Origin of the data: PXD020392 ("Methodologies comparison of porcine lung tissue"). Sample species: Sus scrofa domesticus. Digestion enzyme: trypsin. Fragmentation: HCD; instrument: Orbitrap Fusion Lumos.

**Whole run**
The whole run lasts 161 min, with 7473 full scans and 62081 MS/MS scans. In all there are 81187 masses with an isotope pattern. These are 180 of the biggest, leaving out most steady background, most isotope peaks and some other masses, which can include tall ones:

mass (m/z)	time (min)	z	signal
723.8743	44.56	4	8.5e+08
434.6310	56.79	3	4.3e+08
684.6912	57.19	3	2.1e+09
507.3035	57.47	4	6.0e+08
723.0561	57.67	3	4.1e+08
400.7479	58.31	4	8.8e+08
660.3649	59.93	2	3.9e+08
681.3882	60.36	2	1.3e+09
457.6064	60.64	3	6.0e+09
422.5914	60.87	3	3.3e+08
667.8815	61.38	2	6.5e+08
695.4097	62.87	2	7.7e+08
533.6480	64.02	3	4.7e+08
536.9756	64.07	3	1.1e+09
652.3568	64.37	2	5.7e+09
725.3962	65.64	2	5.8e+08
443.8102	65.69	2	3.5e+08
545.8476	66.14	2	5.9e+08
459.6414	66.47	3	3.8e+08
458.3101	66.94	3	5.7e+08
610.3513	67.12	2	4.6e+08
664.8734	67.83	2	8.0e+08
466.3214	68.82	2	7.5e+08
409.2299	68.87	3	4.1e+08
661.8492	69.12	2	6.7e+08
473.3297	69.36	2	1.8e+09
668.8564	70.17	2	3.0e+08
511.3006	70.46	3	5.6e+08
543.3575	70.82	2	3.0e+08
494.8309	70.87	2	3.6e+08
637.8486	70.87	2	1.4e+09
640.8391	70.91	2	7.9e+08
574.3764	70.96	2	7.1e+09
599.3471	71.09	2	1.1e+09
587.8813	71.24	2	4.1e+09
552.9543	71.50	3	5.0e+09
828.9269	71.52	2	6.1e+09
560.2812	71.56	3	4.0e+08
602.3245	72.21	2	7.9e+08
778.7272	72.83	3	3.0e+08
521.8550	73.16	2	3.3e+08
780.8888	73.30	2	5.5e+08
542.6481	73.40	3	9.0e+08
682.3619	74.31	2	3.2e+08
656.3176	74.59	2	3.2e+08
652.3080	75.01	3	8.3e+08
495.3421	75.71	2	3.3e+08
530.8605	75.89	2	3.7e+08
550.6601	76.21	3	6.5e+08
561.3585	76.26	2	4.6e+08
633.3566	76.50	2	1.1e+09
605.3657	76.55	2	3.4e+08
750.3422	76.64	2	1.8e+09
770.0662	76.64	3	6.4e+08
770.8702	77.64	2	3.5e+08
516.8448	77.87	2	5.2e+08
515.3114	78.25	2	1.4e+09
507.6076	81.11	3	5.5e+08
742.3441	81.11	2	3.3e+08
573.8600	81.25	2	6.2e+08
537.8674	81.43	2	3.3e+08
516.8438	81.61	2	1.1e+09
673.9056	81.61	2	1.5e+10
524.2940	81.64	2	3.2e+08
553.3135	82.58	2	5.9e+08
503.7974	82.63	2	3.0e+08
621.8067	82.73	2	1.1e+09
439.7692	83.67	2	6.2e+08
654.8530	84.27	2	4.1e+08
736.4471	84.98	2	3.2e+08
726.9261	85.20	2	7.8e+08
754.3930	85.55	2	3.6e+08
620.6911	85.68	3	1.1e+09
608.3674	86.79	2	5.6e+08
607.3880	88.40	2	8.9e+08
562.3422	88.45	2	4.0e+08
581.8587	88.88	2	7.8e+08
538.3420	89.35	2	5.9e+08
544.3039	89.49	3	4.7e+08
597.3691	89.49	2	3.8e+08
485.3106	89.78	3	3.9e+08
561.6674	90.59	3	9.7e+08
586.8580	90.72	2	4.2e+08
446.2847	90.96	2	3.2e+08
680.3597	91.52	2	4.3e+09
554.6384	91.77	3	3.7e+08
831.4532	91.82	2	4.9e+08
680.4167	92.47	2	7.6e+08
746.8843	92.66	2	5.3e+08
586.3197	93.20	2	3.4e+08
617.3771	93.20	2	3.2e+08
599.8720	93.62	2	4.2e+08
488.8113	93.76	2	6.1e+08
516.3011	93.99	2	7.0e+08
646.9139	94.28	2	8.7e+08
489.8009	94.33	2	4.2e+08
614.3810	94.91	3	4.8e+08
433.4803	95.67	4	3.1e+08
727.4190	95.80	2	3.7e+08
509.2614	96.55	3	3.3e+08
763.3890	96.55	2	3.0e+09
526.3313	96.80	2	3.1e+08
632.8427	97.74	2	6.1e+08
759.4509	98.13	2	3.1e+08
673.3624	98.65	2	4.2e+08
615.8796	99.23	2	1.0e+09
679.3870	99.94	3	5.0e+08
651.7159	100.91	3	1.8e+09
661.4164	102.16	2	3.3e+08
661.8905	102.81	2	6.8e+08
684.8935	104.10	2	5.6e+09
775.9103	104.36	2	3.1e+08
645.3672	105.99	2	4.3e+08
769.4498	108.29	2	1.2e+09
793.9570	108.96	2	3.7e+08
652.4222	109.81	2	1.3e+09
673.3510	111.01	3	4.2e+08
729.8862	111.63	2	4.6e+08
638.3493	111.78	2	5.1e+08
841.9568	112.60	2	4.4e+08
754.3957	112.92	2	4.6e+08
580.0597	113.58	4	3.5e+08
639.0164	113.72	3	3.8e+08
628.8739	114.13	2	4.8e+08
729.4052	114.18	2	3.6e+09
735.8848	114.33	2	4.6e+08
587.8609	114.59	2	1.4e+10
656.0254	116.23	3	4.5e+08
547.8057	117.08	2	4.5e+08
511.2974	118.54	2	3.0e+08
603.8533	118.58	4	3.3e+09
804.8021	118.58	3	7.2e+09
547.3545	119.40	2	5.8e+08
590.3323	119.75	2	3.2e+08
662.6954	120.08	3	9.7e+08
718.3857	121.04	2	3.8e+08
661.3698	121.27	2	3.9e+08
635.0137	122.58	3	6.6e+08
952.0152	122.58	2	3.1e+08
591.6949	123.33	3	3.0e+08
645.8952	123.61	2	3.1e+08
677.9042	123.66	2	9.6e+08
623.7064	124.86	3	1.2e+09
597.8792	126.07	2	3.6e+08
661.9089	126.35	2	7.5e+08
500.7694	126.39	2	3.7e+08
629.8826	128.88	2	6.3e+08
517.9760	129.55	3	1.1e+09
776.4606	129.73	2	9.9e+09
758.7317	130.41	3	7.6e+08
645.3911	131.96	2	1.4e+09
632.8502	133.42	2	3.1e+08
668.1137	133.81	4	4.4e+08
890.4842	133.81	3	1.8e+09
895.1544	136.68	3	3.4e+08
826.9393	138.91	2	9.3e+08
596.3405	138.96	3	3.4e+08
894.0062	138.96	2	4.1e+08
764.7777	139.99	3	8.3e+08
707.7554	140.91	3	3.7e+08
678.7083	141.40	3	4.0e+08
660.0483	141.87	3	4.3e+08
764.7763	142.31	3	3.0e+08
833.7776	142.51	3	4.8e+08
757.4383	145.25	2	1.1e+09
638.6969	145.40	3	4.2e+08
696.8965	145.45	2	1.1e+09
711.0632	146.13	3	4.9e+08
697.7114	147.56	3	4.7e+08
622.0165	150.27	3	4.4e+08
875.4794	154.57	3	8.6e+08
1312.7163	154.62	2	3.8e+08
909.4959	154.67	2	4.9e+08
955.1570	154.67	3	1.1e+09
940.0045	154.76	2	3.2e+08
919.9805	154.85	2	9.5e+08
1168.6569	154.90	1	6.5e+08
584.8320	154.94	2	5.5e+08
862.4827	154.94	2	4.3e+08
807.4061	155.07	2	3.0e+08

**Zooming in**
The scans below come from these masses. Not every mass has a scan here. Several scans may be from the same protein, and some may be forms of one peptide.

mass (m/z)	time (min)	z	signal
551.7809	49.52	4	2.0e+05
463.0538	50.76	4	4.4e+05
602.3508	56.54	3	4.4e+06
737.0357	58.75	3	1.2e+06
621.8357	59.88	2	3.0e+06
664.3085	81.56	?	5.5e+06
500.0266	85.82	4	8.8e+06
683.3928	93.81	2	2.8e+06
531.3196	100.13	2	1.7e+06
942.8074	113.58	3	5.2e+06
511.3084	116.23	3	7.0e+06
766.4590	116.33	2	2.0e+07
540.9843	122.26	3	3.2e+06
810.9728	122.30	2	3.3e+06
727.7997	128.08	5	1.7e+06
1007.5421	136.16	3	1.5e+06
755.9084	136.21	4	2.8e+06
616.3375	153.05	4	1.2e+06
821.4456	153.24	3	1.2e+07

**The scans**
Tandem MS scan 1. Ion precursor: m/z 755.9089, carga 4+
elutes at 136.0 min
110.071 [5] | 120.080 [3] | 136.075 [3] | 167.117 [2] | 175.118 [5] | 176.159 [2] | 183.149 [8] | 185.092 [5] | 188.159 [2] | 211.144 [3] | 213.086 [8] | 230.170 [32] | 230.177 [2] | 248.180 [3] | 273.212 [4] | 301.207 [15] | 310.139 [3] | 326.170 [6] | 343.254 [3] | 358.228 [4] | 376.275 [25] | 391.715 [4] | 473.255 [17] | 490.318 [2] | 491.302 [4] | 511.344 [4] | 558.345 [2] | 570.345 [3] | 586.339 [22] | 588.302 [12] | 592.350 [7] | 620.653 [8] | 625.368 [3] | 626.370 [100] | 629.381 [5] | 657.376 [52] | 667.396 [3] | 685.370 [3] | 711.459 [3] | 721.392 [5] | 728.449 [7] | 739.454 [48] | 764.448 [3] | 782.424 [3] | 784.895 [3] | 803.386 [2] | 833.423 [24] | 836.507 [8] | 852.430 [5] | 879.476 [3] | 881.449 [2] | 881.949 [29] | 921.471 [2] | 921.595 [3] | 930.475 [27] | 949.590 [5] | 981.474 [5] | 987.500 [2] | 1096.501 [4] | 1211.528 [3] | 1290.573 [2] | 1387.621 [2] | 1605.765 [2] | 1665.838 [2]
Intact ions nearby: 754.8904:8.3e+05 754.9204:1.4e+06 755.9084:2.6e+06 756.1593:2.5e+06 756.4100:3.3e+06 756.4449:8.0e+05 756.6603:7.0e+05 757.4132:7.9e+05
Likeliest peptide: [TMT6plex]-APLDIPIPDPPPK[TMT6plex]DDEMETDK[TMT6plex] (0.99)
Protein: Proteasome activator complex subunit 2 (PSME2, Q863Z0)
Peak assignments:
626.370 → b4
739.454 → b5
230.170 → whole tag
881.949 → y11++
930.475 → y12++
376.275 → y1
833.423 → y10++
301.207 → b1
588.302 → y11+++
183.149 → PL-CO internal
620.653 → y12+++
836.507 → b6
213.086 → PD internal
592.350 → y3
326.170 → PLD internal
721.392 → y4
949.590 → b7
185.092 → PD-CO internal
981.474 → y6
852.430 → y5
273.212 → a1
491.302 → y2
1096.501 → y7
511.344 → b3
764.448 → PPPK[TMT6plex]D internal
782.424 → PPK[TMT6plex]DD internal
921.595 → a7
879.476 → PPPK[TMT6plex]DD internal
685.370 → PK[TMT6plex]DD internal
784.895 → y9++
1211.528 → y8
667.396 → PPK[TMT6plex]D internal
310.139 → PDP internal
211.144 → PL internal
570.345 → PK[TMT6plex]D internal
711.459 → a5
921.471 → y12-H2O++
1665.838 → y10

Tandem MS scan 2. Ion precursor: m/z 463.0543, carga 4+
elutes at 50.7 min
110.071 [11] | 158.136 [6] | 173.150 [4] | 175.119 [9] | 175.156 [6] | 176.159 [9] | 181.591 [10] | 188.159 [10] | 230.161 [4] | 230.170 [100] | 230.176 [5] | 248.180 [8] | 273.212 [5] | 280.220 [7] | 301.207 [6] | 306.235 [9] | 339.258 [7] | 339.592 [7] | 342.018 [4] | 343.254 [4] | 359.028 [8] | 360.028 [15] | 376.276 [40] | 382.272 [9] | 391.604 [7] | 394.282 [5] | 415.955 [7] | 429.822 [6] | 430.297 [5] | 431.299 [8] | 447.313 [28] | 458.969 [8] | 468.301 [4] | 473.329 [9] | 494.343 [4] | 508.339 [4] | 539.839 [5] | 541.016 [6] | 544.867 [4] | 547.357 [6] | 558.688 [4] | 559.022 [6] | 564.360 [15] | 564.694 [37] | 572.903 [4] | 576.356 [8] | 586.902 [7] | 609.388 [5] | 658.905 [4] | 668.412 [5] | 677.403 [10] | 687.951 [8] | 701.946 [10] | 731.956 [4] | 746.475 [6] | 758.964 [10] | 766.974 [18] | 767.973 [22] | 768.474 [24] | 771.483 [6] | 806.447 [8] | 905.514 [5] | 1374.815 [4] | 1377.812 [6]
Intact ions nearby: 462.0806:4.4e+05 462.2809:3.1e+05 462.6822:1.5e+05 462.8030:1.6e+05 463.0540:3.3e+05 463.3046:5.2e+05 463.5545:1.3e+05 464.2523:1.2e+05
Likeliest peptide: [TMT6plex]-K[TMT6plex]K[TMT6plex]VETEAK[TMT6plex] (0.99)
Protein: Structural maintenance of chromosomes protein (SMC1A, A0A4X1SXI1)
Peak assignments:
230.170 → whole tag
376.276 → y1
447.313 → y2
677.403 → y4
701.946 → b6++
806.447 → y5
576.356 → y3
586.902 → b4++
391.604 → b4+++
905.514 → y6
468.301 → b6+++

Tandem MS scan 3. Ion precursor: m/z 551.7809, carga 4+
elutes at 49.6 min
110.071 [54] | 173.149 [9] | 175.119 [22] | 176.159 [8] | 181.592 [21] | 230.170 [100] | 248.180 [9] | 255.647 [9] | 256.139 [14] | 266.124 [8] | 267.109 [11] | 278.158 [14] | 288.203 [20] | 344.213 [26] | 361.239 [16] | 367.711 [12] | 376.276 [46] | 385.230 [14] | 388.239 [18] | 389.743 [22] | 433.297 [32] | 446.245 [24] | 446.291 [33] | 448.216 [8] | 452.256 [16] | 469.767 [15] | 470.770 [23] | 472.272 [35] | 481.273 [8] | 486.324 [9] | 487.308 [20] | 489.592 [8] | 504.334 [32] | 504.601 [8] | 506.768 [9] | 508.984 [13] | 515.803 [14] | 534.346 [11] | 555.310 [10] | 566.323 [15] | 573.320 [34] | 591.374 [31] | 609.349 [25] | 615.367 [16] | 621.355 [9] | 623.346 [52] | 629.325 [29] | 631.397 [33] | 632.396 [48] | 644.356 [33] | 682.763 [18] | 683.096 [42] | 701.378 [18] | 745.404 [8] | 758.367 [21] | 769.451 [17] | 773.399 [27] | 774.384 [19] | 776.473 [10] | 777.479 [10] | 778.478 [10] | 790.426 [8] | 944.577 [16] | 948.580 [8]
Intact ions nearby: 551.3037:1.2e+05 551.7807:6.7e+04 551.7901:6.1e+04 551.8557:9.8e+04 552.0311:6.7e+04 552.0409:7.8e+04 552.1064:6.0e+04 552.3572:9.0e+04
Likeliest peptide: [TMT6plex]-SEVNDK[TMT6plex]NHEM[Oxidation]EEIR (0.98)
Protein: Structural maintenance of chromosomes protein (SMC1A, A0A4X1SXI1)
Peak assignments:
230.170 → whole tag
110.071 → immonium H
623.346 → b7++
629.325 → y5-CH4SO
446.245 → b2
175.119 → y1
758.367 → y6-CH4SO
288.203 → y2
774.384 → b5
566.323 → b6++
504.601 → b9+++
Likely co-fragmented peptide: [TMT6plex]-GASQAGM[Oxidation]TAPGTK[TMT6plex], charge 3, m/z 550.97; its peaks: y1 376.276, y3 534.346, b4 573.320, y4 631.397, b5 644.356, b6 701.378

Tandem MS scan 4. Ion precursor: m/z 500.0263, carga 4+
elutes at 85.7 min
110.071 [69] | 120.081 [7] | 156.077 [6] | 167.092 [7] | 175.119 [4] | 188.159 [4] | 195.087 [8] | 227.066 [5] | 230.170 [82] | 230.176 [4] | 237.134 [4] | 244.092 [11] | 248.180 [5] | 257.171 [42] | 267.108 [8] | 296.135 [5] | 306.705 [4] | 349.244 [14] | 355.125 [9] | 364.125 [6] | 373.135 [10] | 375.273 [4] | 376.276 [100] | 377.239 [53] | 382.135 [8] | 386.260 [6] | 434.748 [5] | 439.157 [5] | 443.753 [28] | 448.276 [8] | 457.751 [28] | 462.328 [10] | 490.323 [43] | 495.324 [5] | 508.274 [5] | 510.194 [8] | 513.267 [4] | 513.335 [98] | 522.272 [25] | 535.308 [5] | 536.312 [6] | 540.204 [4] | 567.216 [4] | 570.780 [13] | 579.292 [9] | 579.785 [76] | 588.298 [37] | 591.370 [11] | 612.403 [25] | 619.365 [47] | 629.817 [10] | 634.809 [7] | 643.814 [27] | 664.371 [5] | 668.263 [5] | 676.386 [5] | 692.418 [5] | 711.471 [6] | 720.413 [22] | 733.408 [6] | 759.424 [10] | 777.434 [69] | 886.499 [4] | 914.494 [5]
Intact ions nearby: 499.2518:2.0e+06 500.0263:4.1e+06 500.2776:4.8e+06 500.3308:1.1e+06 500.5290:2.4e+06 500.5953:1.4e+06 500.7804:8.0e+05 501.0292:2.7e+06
Likeliest peptide: [TMT6plex]-FLETGHEDQVVHK[TMT6plex] (0.99)
Protein: Starch-binding domain-containing protein 1 (STBD1, A0A8D1BG41)
Peak assignments:
376.276 → y1
513.335 → y2
230.170 → whole tag
579.785 → b8++
110.071 → immonium H
777.434 → b5
377.239 → b1
619.365 → b3
490.323 → b2
257.171 → y2++
457.751 → b6++
643.814 → b9++
522.272 → b7++
612.403 → y3
720.413 → b4
349.244 → a1
570.780 → b8-H2O++
244.092 → DQ internal
591.370 → a3
373.135 → EDQ internal
759.424 → b5-H2O
462.328 → a2
355.125 → EDQ-H2O internal
510.194 → HEDQ internal
382.135 → HED internal
267.108 → HE internal
195.087 → GH internal
634.809 → b9-H2O++
120.081 → immonium F
167.092 → GH-CO internal
711.471 → y4
364.125 → HED-H2O internal
692.418 → a4
296.135 → TGH internal
495.324 → y2-H2O
914.494 → b6
439.157 → GHED internal
306.705 → y3++
886.499 → a6
237.134 → VH internal
513.267 → b7-H2O++

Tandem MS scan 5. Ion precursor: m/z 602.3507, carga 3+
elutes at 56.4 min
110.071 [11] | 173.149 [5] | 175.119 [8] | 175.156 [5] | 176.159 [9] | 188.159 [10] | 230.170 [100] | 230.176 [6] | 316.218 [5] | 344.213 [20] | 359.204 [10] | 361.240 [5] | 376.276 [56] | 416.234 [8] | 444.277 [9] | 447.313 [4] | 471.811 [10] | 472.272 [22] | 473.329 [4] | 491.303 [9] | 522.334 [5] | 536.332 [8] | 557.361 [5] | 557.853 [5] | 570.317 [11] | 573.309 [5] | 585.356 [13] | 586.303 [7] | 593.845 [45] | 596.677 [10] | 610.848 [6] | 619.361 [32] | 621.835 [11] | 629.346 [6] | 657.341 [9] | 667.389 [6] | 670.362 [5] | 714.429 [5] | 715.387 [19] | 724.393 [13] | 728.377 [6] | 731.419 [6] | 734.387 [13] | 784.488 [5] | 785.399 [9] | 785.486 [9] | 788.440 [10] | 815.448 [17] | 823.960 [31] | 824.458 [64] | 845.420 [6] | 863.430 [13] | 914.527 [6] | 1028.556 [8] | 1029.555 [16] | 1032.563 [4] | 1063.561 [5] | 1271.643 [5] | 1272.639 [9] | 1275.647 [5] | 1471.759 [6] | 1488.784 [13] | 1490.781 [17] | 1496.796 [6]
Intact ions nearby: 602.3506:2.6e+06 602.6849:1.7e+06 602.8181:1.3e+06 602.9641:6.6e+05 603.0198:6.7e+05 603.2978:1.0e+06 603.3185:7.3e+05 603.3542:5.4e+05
Likeliest peptide: [TMT6plex]-NQLK[TMT6plex]EDQDK[TMT6plex] (0.99)
Protein: Structural maintenance of chromosomes protein (SMC1A, A0A4X1SXI1)
Peak assignments:
230.170 → whole tag
376.276 → y1
593.845 → b6++
619.361 → y3
472.272 → b2
344.213 → b1
715.387 → b8++
734.387 → y4
585.356 → b3
863.430 → y5
471.811 → b4++
596.677 → prec-NH3+++
491.303 → y2
444.277 → a2
536.332 → b5++
845.420 → y5-H2O
610.848 → y6++
667.389 → y7++
731.419 → y8++
557.361 → a3
316.218 → a1

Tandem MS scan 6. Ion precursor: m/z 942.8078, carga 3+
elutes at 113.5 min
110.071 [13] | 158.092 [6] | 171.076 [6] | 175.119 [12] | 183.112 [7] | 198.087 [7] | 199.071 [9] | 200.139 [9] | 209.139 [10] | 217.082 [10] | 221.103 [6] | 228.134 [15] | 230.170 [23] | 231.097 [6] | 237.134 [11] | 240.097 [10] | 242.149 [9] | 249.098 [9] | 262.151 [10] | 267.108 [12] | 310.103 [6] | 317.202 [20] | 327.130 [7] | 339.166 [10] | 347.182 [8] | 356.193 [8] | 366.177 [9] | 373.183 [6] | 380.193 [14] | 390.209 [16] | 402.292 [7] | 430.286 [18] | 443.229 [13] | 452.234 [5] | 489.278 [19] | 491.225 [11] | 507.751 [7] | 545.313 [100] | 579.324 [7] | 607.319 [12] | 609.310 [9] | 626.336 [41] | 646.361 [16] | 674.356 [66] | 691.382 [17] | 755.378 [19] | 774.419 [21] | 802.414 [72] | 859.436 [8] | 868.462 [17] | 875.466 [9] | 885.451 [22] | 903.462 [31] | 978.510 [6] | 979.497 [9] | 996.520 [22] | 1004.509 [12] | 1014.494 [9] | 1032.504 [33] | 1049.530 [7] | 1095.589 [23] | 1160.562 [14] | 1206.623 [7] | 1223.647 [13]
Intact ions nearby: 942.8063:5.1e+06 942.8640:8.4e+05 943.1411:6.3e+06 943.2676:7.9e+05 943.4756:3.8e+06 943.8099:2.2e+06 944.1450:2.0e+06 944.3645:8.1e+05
Likeliest peptide: [TMT6plex]-SLDEQTEQSENLQVQLEHVQSR (0.99)
Protein: Coiled-coil domain-containing protein 102A (A0A480NEX3)
Peak assignments:
545.313 → b3
802.414 → b5
674.356 → b4
626.336 → y5
1032.504 → b7
903.462 → b6
1095.589 → y9
230.170 → whole tag
885.451 → b6-H2O
996.520 → y8
774.419 → a5
317.202 → b1
489.278 → y4
755.378 → y6
430.286 → b2
868.462 → y7
646.361 → a4
390.209 → y3
228.134 → NL internal
1160.562 → b8
380.193 → LEH internal
110.071 → immonium H
1223.647 → y10
267.108 → EH internal
175.119 → y1
1004.509 → a7
237.134 → HV internal
209.139 → HV-CO internal
262.151 → y2
217.082 → SE internal
979.497 → y8-NH3
875.466 → a6
200.139 → NL-CO internal
1014.494 → b7-H2O
609.310 → y5-NH3
249.098 → EH-H2O internal
242.149 → LQ internal
366.177 → EHV internal
199.071 → SE-H2O internal
356.193 → NLQ internal
402.292 → a2
1206.623 → y10-NH3
231.097 → TE internal
978.510 → y8-H2O
373.183 → y3-NH3
158.092 → y1-NH3

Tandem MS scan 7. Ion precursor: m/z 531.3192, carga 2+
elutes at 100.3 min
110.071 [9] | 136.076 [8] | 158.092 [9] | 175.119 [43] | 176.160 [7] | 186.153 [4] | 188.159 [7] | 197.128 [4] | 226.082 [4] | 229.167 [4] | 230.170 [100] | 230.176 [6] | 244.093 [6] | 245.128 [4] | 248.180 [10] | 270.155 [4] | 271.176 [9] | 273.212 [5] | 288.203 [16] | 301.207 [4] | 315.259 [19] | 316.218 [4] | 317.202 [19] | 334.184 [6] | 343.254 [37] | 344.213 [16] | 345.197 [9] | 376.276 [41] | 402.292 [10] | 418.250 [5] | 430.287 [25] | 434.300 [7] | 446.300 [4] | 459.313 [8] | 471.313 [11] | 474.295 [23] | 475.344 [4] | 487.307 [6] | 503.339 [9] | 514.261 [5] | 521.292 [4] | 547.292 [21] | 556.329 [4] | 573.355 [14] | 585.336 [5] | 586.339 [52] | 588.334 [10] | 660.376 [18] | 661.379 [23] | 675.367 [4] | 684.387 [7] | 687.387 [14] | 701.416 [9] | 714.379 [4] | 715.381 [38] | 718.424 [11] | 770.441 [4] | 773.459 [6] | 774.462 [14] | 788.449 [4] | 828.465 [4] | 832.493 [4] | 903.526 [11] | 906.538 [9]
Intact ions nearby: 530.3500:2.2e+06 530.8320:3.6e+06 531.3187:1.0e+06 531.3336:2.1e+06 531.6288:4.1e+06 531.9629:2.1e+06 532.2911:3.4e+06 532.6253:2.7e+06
Likeliest peptide: [TMT6plex]-NPFLSVR (0.95)
Protein: ATP-dependent zinc metalloprotease YME1L1 (YME1L1, A0A8D1HGV4)
Peak assignments:
230.170 → whole tag
175.119 → y1
344.213 → b1
718.424 → y6
588.334 → b3
158.092 → y1-NH3
701.416 → b4
684.387 → b4-NH3
770.441 → b5-H2O
788.449 → b5
316.218 → a1

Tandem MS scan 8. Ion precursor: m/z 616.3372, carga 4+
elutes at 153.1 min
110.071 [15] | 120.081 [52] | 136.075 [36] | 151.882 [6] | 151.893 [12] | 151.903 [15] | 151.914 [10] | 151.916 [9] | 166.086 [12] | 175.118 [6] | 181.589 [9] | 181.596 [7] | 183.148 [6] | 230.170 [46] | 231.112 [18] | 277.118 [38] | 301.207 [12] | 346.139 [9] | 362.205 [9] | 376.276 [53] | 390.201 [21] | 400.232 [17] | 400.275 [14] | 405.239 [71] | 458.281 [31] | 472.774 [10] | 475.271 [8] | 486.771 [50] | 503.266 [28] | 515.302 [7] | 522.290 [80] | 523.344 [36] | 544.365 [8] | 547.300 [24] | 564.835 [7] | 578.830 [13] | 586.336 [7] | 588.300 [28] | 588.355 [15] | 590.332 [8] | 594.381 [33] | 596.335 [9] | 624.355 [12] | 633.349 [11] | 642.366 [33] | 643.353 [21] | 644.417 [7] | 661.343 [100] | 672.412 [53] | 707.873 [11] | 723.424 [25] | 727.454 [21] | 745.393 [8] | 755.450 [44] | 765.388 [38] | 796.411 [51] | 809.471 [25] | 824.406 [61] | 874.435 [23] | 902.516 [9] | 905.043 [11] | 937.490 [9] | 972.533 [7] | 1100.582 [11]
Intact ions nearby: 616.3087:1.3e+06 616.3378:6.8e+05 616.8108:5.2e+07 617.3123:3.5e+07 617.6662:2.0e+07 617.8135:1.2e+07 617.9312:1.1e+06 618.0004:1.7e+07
Likeliest peptide: [TMT6plex]-TVLEHYALEEDPLEAFK[TMT6plex] (0.99)
Protein: Mitochondrial import inner membrane translocase subunit TIM50 (TIMM50, A0A480LC98)
Peak assignments:
522.290 → b7++
405.239 → b5++
672.412 → b4
376.276 → y1
120.081 → immonium F
486.771 → b6++
230.170 → whole tag
765.388 → b11++
523.344 → y2
136.075 → immonium Y
594.381 → y3
458.281 → y6-H2O++
809.471 → b5
723.424 → y4
643.353 → b9++
110.071 → immonium H
578.830 → b8++
707.873 → b10++
644.417 → a4
972.533 → b6

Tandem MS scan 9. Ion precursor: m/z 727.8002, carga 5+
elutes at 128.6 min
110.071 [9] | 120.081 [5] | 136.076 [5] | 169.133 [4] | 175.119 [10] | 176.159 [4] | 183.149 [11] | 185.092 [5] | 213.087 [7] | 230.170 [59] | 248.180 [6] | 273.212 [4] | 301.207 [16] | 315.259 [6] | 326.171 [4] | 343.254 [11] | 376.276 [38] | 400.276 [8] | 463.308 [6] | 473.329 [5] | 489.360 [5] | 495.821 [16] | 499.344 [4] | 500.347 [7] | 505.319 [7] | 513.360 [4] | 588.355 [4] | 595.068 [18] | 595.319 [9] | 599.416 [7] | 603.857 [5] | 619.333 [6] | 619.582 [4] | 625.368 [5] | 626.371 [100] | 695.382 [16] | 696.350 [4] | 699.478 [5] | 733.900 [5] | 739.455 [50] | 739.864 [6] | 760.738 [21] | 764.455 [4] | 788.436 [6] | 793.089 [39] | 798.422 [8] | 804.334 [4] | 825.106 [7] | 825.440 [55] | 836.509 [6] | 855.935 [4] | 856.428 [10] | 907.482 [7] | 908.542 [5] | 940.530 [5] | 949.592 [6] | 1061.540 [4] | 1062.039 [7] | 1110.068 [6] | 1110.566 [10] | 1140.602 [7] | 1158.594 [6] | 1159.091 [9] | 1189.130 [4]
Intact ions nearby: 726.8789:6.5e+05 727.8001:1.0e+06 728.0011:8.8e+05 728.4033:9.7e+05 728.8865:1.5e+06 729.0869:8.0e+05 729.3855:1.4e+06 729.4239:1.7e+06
Compared with scan 1, the neutral mass is about 614.36 Da heavier. Recurring here: scan 1's b1, b4, b5, b6, b7 and y1. Moved by the same mass, divided by the ion's charge: scan 1's y10++ to 1140.602 (y13++ here), y11++ to 1189.130 (y14++ here), y11+++ to 793.089 (y14+++ here), y12+++ to 825.440 (y15+++ here).
Likeliest peptide: [TMT6plex]-APLDIPIPDPPPK[TMT6plex]DDEMETDK[TMT6plex]QEK[TMT6plex] (0.99)
Protein: Proteasome activator complex subunit 2 (PSME2, Q863Z0)
Peak assignments:
626.371 → b4
230.170 → whole tag
825.440 → y15+++
739.455 → b5
793.089 → y14+++
376.276 → y1
760.738 → y13+++
495.821 → y4++
301.207 → b1
798.422 → y9++
213.087 → PD internal
505.319 → y2
1140.602 → y13++
949.592 → b7
836.509 → b6
733.900 → y8++
603.857 → y6++
185.092 → PD-CO internal
326.171 → PLD internal
855.935 → y10++
273.212 → a1
1189.130 → y14++
764.455 → PPPK[TMT6plex]D internal

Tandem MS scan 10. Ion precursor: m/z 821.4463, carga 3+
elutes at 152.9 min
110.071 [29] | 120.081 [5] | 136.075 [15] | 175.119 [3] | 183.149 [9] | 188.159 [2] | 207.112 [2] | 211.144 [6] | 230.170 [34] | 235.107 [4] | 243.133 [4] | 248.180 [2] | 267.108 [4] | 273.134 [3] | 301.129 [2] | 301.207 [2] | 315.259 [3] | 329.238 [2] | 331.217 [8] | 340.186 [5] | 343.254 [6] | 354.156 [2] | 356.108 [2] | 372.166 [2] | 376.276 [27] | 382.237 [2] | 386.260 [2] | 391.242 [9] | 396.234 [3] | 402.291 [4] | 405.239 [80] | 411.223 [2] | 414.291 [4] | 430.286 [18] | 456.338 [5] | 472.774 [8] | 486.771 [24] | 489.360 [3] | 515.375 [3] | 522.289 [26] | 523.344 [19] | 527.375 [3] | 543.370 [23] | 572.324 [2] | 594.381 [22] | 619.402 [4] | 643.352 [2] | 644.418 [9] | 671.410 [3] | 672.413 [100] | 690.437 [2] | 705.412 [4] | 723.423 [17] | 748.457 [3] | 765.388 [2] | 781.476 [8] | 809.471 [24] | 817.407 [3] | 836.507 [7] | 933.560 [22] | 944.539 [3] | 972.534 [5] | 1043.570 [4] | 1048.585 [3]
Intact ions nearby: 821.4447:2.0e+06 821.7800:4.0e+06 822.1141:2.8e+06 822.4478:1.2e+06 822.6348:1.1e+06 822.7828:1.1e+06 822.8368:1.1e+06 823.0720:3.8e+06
The same neutral mass as scan 8, in a different charge state and at about the same time. Recurring here: scan 8's b6++, b7++, b9++, b11++, y1, y2, y3 and y4.
Likeliest peptide: [TMT6plex]-TVLEHYALEEDPLEAFK[TMT6plex] (0.99)
Protein: Mitochondrial import inner membrane translocase subunit TIM50 (TIMM50, A0A480LC98)
Peak assignments:
672.413 → b4
405.239 → b5++
230.170 → whole tag
110.071 → immonium H
376.276 → y1
522.289 → b7++
809.471 → b5
486.771 → b6++
543.370 → b3
933.560 → y6
594.381 → y3
523.344 → y2
430.286 → b2
723.423 → y4
136.075 → immonium Y
644.418 → a4
183.149 → PL-CO internal
331.217 → b1
781.476 → a5
836.507 → y5
211.144 → PL internal
340.186 → PLE internal
972.534 → b6
120.081 → immonium F
705.412 → y4-H2O
267.108 → EH internal
1043.570 → b7
402.291 → a2
243.133 → LE internal
235.107 → YA internal
396.234 → b5-H2O++
944.539 → a6
273.134 → HY-CO internal
515.375 → a3
1048.585 → y7
301.129 → HY internal
765.388 → b11++
207.112 → YA-CO internal
411.223 → PLEA internal
372.166 → HYA internal
643.352 → b9++

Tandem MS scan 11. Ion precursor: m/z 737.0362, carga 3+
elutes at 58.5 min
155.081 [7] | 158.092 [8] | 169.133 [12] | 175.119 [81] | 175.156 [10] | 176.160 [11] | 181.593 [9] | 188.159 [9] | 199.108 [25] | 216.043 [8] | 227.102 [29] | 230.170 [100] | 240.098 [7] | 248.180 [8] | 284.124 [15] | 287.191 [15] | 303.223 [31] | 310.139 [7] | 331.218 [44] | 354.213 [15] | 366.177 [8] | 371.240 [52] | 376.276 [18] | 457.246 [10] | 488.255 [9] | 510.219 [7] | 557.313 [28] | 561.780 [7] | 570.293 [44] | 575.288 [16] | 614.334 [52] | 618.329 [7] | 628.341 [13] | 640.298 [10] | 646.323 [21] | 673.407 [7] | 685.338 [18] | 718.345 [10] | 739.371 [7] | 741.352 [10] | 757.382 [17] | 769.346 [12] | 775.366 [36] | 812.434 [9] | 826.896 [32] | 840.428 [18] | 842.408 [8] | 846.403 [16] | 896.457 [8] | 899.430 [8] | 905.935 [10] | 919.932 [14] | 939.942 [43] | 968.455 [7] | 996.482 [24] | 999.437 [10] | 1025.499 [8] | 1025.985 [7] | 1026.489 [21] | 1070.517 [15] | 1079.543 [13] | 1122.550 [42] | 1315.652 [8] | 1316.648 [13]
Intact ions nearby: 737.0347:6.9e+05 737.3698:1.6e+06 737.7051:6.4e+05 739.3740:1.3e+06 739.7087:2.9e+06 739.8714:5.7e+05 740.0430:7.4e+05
Likeliest peptide: [TMT6plex]-TPEGPETEPEREQEPVR (0.99)
Protein: Coiled-coil domain-containing protein 102A (A0A480NEX3)
Peak assignments:
230.170 → whole tag
175.119 → y1
371.240 → y3
614.334 → b4
570.293 → y9++
331.218 → b1
939.942 → y16++
1122.550 → y9-NH3
826.896 → y14++
303.223 → a1
227.102 → PE internal
557.313 → b3
199.108 → PE-CO internal
840.428 → b6
685.338 → y11++
757.382 → y6
846.403 → b13-H2O++
1070.517 → b8
284.124 → PEG internal
354.213 → y3-NH3
919.932 → b14++
628.341 → y5
769.346 → PEREQE internal
741.352 → y12-NH3++
718.345 → b11-NH3++
457.246 → y7++
812.434 → a6
896.457 → y7-NH3
158.092 → y1-NH3
1025.499 → y8-NH3
155.081 → GP internal
968.455 → b15++
561.780 → y9-NH3++
510.219 → PEGPE internal
739.371 → y6-H2O

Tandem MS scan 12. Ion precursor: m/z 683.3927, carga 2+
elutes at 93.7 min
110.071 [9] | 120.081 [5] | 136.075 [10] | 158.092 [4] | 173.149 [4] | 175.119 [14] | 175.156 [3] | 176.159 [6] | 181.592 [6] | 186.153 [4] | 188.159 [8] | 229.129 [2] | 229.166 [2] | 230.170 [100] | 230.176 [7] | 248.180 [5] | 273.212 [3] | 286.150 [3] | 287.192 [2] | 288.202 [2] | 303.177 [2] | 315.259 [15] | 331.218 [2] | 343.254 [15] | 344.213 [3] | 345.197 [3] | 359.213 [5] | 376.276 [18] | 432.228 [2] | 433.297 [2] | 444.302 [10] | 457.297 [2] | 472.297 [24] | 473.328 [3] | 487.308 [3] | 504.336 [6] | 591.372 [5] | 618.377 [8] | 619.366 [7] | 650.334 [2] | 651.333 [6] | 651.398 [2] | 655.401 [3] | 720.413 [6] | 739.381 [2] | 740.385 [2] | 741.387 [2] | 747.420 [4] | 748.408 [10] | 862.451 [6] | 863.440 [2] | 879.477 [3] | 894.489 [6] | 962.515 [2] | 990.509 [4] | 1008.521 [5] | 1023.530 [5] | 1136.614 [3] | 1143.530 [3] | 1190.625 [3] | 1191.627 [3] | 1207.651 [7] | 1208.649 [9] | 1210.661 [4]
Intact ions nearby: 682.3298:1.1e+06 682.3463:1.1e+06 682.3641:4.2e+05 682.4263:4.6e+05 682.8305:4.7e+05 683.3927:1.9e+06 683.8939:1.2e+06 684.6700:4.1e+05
Likeliest peptide: [TMT6plex]-LEFENQK[TMT6plex] (0.99)
Protein: Structural maintenance of chromosomes protein (SMC1A, A0A4X1SXI1)
Peak assignments:
230.170 → whole tag
472.297 → b2
376.276 → y1
343.254 → b1
315.259 → a1
748.408 → b4
444.302 → a2
618.377 → y3
619.366 → b3
862.451 → b5
504.336 → y2
894.489 → y5
720.413 → a4
1023.530 → y6
120.081 → immonium F
591.372 → a3
747.420 → y4
990.509 → b6
487.308 → y2-NH3
962.515 → a6

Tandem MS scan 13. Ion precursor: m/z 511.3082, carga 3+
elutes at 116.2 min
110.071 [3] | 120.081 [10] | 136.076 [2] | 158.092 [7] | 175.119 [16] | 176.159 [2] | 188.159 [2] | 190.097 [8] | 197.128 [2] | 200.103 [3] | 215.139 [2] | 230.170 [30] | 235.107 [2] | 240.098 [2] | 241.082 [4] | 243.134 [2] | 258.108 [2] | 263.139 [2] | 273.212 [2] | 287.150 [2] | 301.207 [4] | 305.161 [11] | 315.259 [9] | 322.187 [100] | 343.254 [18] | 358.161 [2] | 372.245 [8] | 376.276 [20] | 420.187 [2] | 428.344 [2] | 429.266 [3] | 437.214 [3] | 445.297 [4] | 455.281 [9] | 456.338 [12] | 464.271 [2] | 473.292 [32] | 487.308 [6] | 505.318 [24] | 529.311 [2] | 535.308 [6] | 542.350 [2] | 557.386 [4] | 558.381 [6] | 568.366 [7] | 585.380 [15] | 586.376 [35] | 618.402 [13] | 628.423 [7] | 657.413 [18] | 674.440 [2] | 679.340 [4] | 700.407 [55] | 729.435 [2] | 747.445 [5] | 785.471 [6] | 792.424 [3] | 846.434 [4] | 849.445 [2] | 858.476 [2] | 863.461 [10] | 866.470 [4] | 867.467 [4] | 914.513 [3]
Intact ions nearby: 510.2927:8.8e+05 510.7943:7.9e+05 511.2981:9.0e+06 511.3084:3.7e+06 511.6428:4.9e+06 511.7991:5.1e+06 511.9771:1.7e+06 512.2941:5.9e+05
Likeliest peptide: [TMT6plex]-AATLAQELEK[TMT6plex] (0.99)
Protein: Structural maintenance of chromosomes protein (SMC1A, A0A4X1SXI1)
Peak assignments:
586.376 → b4
473.292 → b3
230.170 → whole tag
505.318 → y2
376.276 → y1
657.413 → b5
618.402 → y3
455.281 → b3-H2O
372.245 → b2
568.366 → b4-H2O
558.381 → a4
487.308 → y2-H2O
785.471 → b6
747.445 → y4
301.207 → b1
445.297 → a3
914.513 → b7
858.476 → y5-NH3
729.435 → y4-H2O
273.212 → a1

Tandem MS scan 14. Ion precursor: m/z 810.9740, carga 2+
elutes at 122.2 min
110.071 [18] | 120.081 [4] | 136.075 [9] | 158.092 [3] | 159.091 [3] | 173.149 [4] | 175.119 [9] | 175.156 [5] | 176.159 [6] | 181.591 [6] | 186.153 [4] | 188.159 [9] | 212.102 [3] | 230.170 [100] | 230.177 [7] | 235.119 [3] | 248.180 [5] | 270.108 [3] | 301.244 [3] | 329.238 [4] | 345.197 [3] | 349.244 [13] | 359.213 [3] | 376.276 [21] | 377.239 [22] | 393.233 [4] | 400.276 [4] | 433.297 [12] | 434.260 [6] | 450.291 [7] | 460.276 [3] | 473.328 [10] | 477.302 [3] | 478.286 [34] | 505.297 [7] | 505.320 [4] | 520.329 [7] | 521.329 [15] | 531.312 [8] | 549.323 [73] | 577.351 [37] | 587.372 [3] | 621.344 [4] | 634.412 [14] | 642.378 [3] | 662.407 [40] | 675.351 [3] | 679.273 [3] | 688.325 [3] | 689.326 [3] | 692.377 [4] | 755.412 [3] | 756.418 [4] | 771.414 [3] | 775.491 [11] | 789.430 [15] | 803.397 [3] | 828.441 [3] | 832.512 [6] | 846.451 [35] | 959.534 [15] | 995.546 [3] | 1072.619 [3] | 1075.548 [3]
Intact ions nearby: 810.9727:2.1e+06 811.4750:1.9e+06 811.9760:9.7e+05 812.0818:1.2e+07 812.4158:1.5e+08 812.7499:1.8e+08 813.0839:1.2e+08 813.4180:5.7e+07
Likeliest peptide: [TMT6plex]-FTAIIGPN[Deamidated]GSGK[TMT6plex] (0.99)
Protein: Structural maintenance of chromosomes protein (SMC1A, A0A4X1SXI1)
Peak assignments:
230.170 → whole tag
549.323 → b3
662.407 → b4
577.351 → y4
846.451 → y7
478.286 → b2
377.239 → b1
376.276 → y1
521.329 → a3
789.430 → y6
959.534 → y8
634.412 → a4
349.244 → a1
433.297 → y2
775.491 → b5
531.312 → b3-H2O
520.329 → y3
450.291 → a2
832.512 → b6
120.081 → immonium F
692.377 → y5
771.414 → y6-H2O
1072.619 → y9
460.276 → b2-H2O
675.351 → y5-NH3
828.441 → y7-H2O
270.108 → GPN[Deamidated] internal

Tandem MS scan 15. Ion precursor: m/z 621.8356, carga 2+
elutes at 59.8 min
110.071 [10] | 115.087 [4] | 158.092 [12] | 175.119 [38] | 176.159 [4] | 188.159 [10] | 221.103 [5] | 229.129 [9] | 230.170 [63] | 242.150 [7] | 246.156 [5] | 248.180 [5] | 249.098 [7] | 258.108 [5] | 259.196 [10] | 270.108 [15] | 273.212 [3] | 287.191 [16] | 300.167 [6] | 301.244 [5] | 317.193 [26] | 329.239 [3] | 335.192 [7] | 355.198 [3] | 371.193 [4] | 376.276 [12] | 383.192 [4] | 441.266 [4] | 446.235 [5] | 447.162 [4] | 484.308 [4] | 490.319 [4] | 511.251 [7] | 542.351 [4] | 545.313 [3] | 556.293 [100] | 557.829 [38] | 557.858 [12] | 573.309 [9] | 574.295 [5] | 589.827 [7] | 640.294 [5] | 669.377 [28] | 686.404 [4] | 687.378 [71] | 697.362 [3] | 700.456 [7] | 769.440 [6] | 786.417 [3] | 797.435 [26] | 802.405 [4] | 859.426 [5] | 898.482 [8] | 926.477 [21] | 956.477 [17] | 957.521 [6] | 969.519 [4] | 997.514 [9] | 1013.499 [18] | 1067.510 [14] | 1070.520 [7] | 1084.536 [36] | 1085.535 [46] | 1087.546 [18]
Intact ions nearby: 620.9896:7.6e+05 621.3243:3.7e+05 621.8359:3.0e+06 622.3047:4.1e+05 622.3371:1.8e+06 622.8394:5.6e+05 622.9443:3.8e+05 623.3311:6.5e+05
Likeliest peptide: [TMT6plex]-GPGDLQEAAR (0.99)
Protein: Starch-binding domain-containing protein 1 (STBD1, A0A8D1BG41)
Peak assignments:
556.293 → b4
687.378 → y6
230.170 → whole tag
175.119 → y1
669.377 → b5
317.193 → y3
797.435 → b6
926.477 → b7
956.477 → y9
287.191 → b1
270.108 → PGD internal
158.092 → y1-NH3
259.196 → a1
229.129 → y2-NH3
997.514 → b8
898.482 → a7
511.251 → PGDLQ internal
242.150 → LQ internal
300.167 → y3-NH3
769.440 → a6
258.108 → QE internal
859.426 → y8
640.294 → PGDLQE internal
246.156 → y2
446.235 → y4
574.295 → y5
383.192 → PGDL internal
441.266 → b3
802.405 → y7
969.519 → a8
371.193 → LQE internal

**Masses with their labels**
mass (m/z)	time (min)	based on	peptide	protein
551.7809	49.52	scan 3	[TMT6plex]-SEVNDK[TMT6plex]NHEM[Oxidation]EEIR	SMC1A
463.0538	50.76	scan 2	[TMT6plex]-K[TMT6plex]K[TMT6plex]VETEAK[TMT6plex]	SMC1A
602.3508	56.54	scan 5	[TMT6plex]-NQLK[TMT6plex]EDQDK[TMT6plex]	SMC1A
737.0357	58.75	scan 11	[TMT6plex]-TPEGPETEPEREQEPVR	Coiled-coil domain-containing protein 102A (A0A480NEX3)
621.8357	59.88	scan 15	[TMT6plex]-GPGDLQEAAR	STBD1
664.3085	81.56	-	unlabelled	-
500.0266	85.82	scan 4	[TMT6plex]-FLETGHEDQVVHK[TMT6plex]	STBD1
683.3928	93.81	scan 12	[TMT6plex]-LEFENQK[TMT6plex]	SMC1A
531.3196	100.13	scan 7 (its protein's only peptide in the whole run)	[TMT6plex]-NPFLSVR	YME1L1 (rests on one peptide)
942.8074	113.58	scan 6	[TMT6plex]-SLDEQTEQSENLQVQLEHVQSR	Coiled-coil domain-containing protein 102A (A0A480NEX3)
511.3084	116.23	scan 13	[TMT6plex]-AATLAQELEK[TMT6plex]	SMC1A
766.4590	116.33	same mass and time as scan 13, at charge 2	[TMT6plex]-AATLAQELEK[TMT6plex]	SMC1A
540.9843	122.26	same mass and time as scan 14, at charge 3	[TMT6plex]-FTAIIGPN[Deamidated]GSGK[TMT6plex]	SMC1A
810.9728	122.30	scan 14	[TMT6plex]-FTAIIGPN[Deamidated]GSGK[TMT6plex]	SMC1A
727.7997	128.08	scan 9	[TMT6plex]-APLDIPIPDPPPK[TMT6plex]DDEMETDK[TMT6plex]QEK[TMT6plex]	PSME2
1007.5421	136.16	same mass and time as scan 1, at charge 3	[TMT6plex]-APLDIPIPDPPPK[TMT6plex]DDEMETDK[TMT6plex]	PSME2
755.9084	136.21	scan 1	[TMT6plex]-APLDIPIPDPPPK[TMT6plex]DDEMETDK[TMT6plex]	PSME2
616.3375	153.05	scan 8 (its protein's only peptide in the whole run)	[TMT6plex]-TVLEHYALEEDPLEAFK[TMT6plex]	TIMM50 (rests on one peptide)
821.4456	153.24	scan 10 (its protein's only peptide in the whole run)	[TMT6plex]-TVLEHYALEEDPLEAFK[TMT6plex]	TIMM50 (rests on one peptide)

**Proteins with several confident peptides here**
- Scans 1 and 9: 2 peptides of Proteasome activator complex subunit 2 (PSME2, Q863Z0). These scans cover residues 62-85 of its 239 residues.
- Scans 2, 3, 5, 12, 13 and 14: 6 peptides of Structural maintenance of chromosomes protein (SMC1A, A0A4X1SXI1). These scans cover residues 27-38, 386-395, 413-420, 808-814, 826-834 and 882-895 of its 1298 residues.
- Scans 4 and 15: 2 peptides of Starch-binding domain-containing protein 1 (STBD1, A0A8D1BG41). These scans cover residues 238-247 and 491-503 of its 508 residues.
- Scans 6 and 11: 2 peptides of Coiled-coil domain-containing protein 102A (A0A480NEX3). These scans cover residues 170-186 and 489-510 of its 605 residues.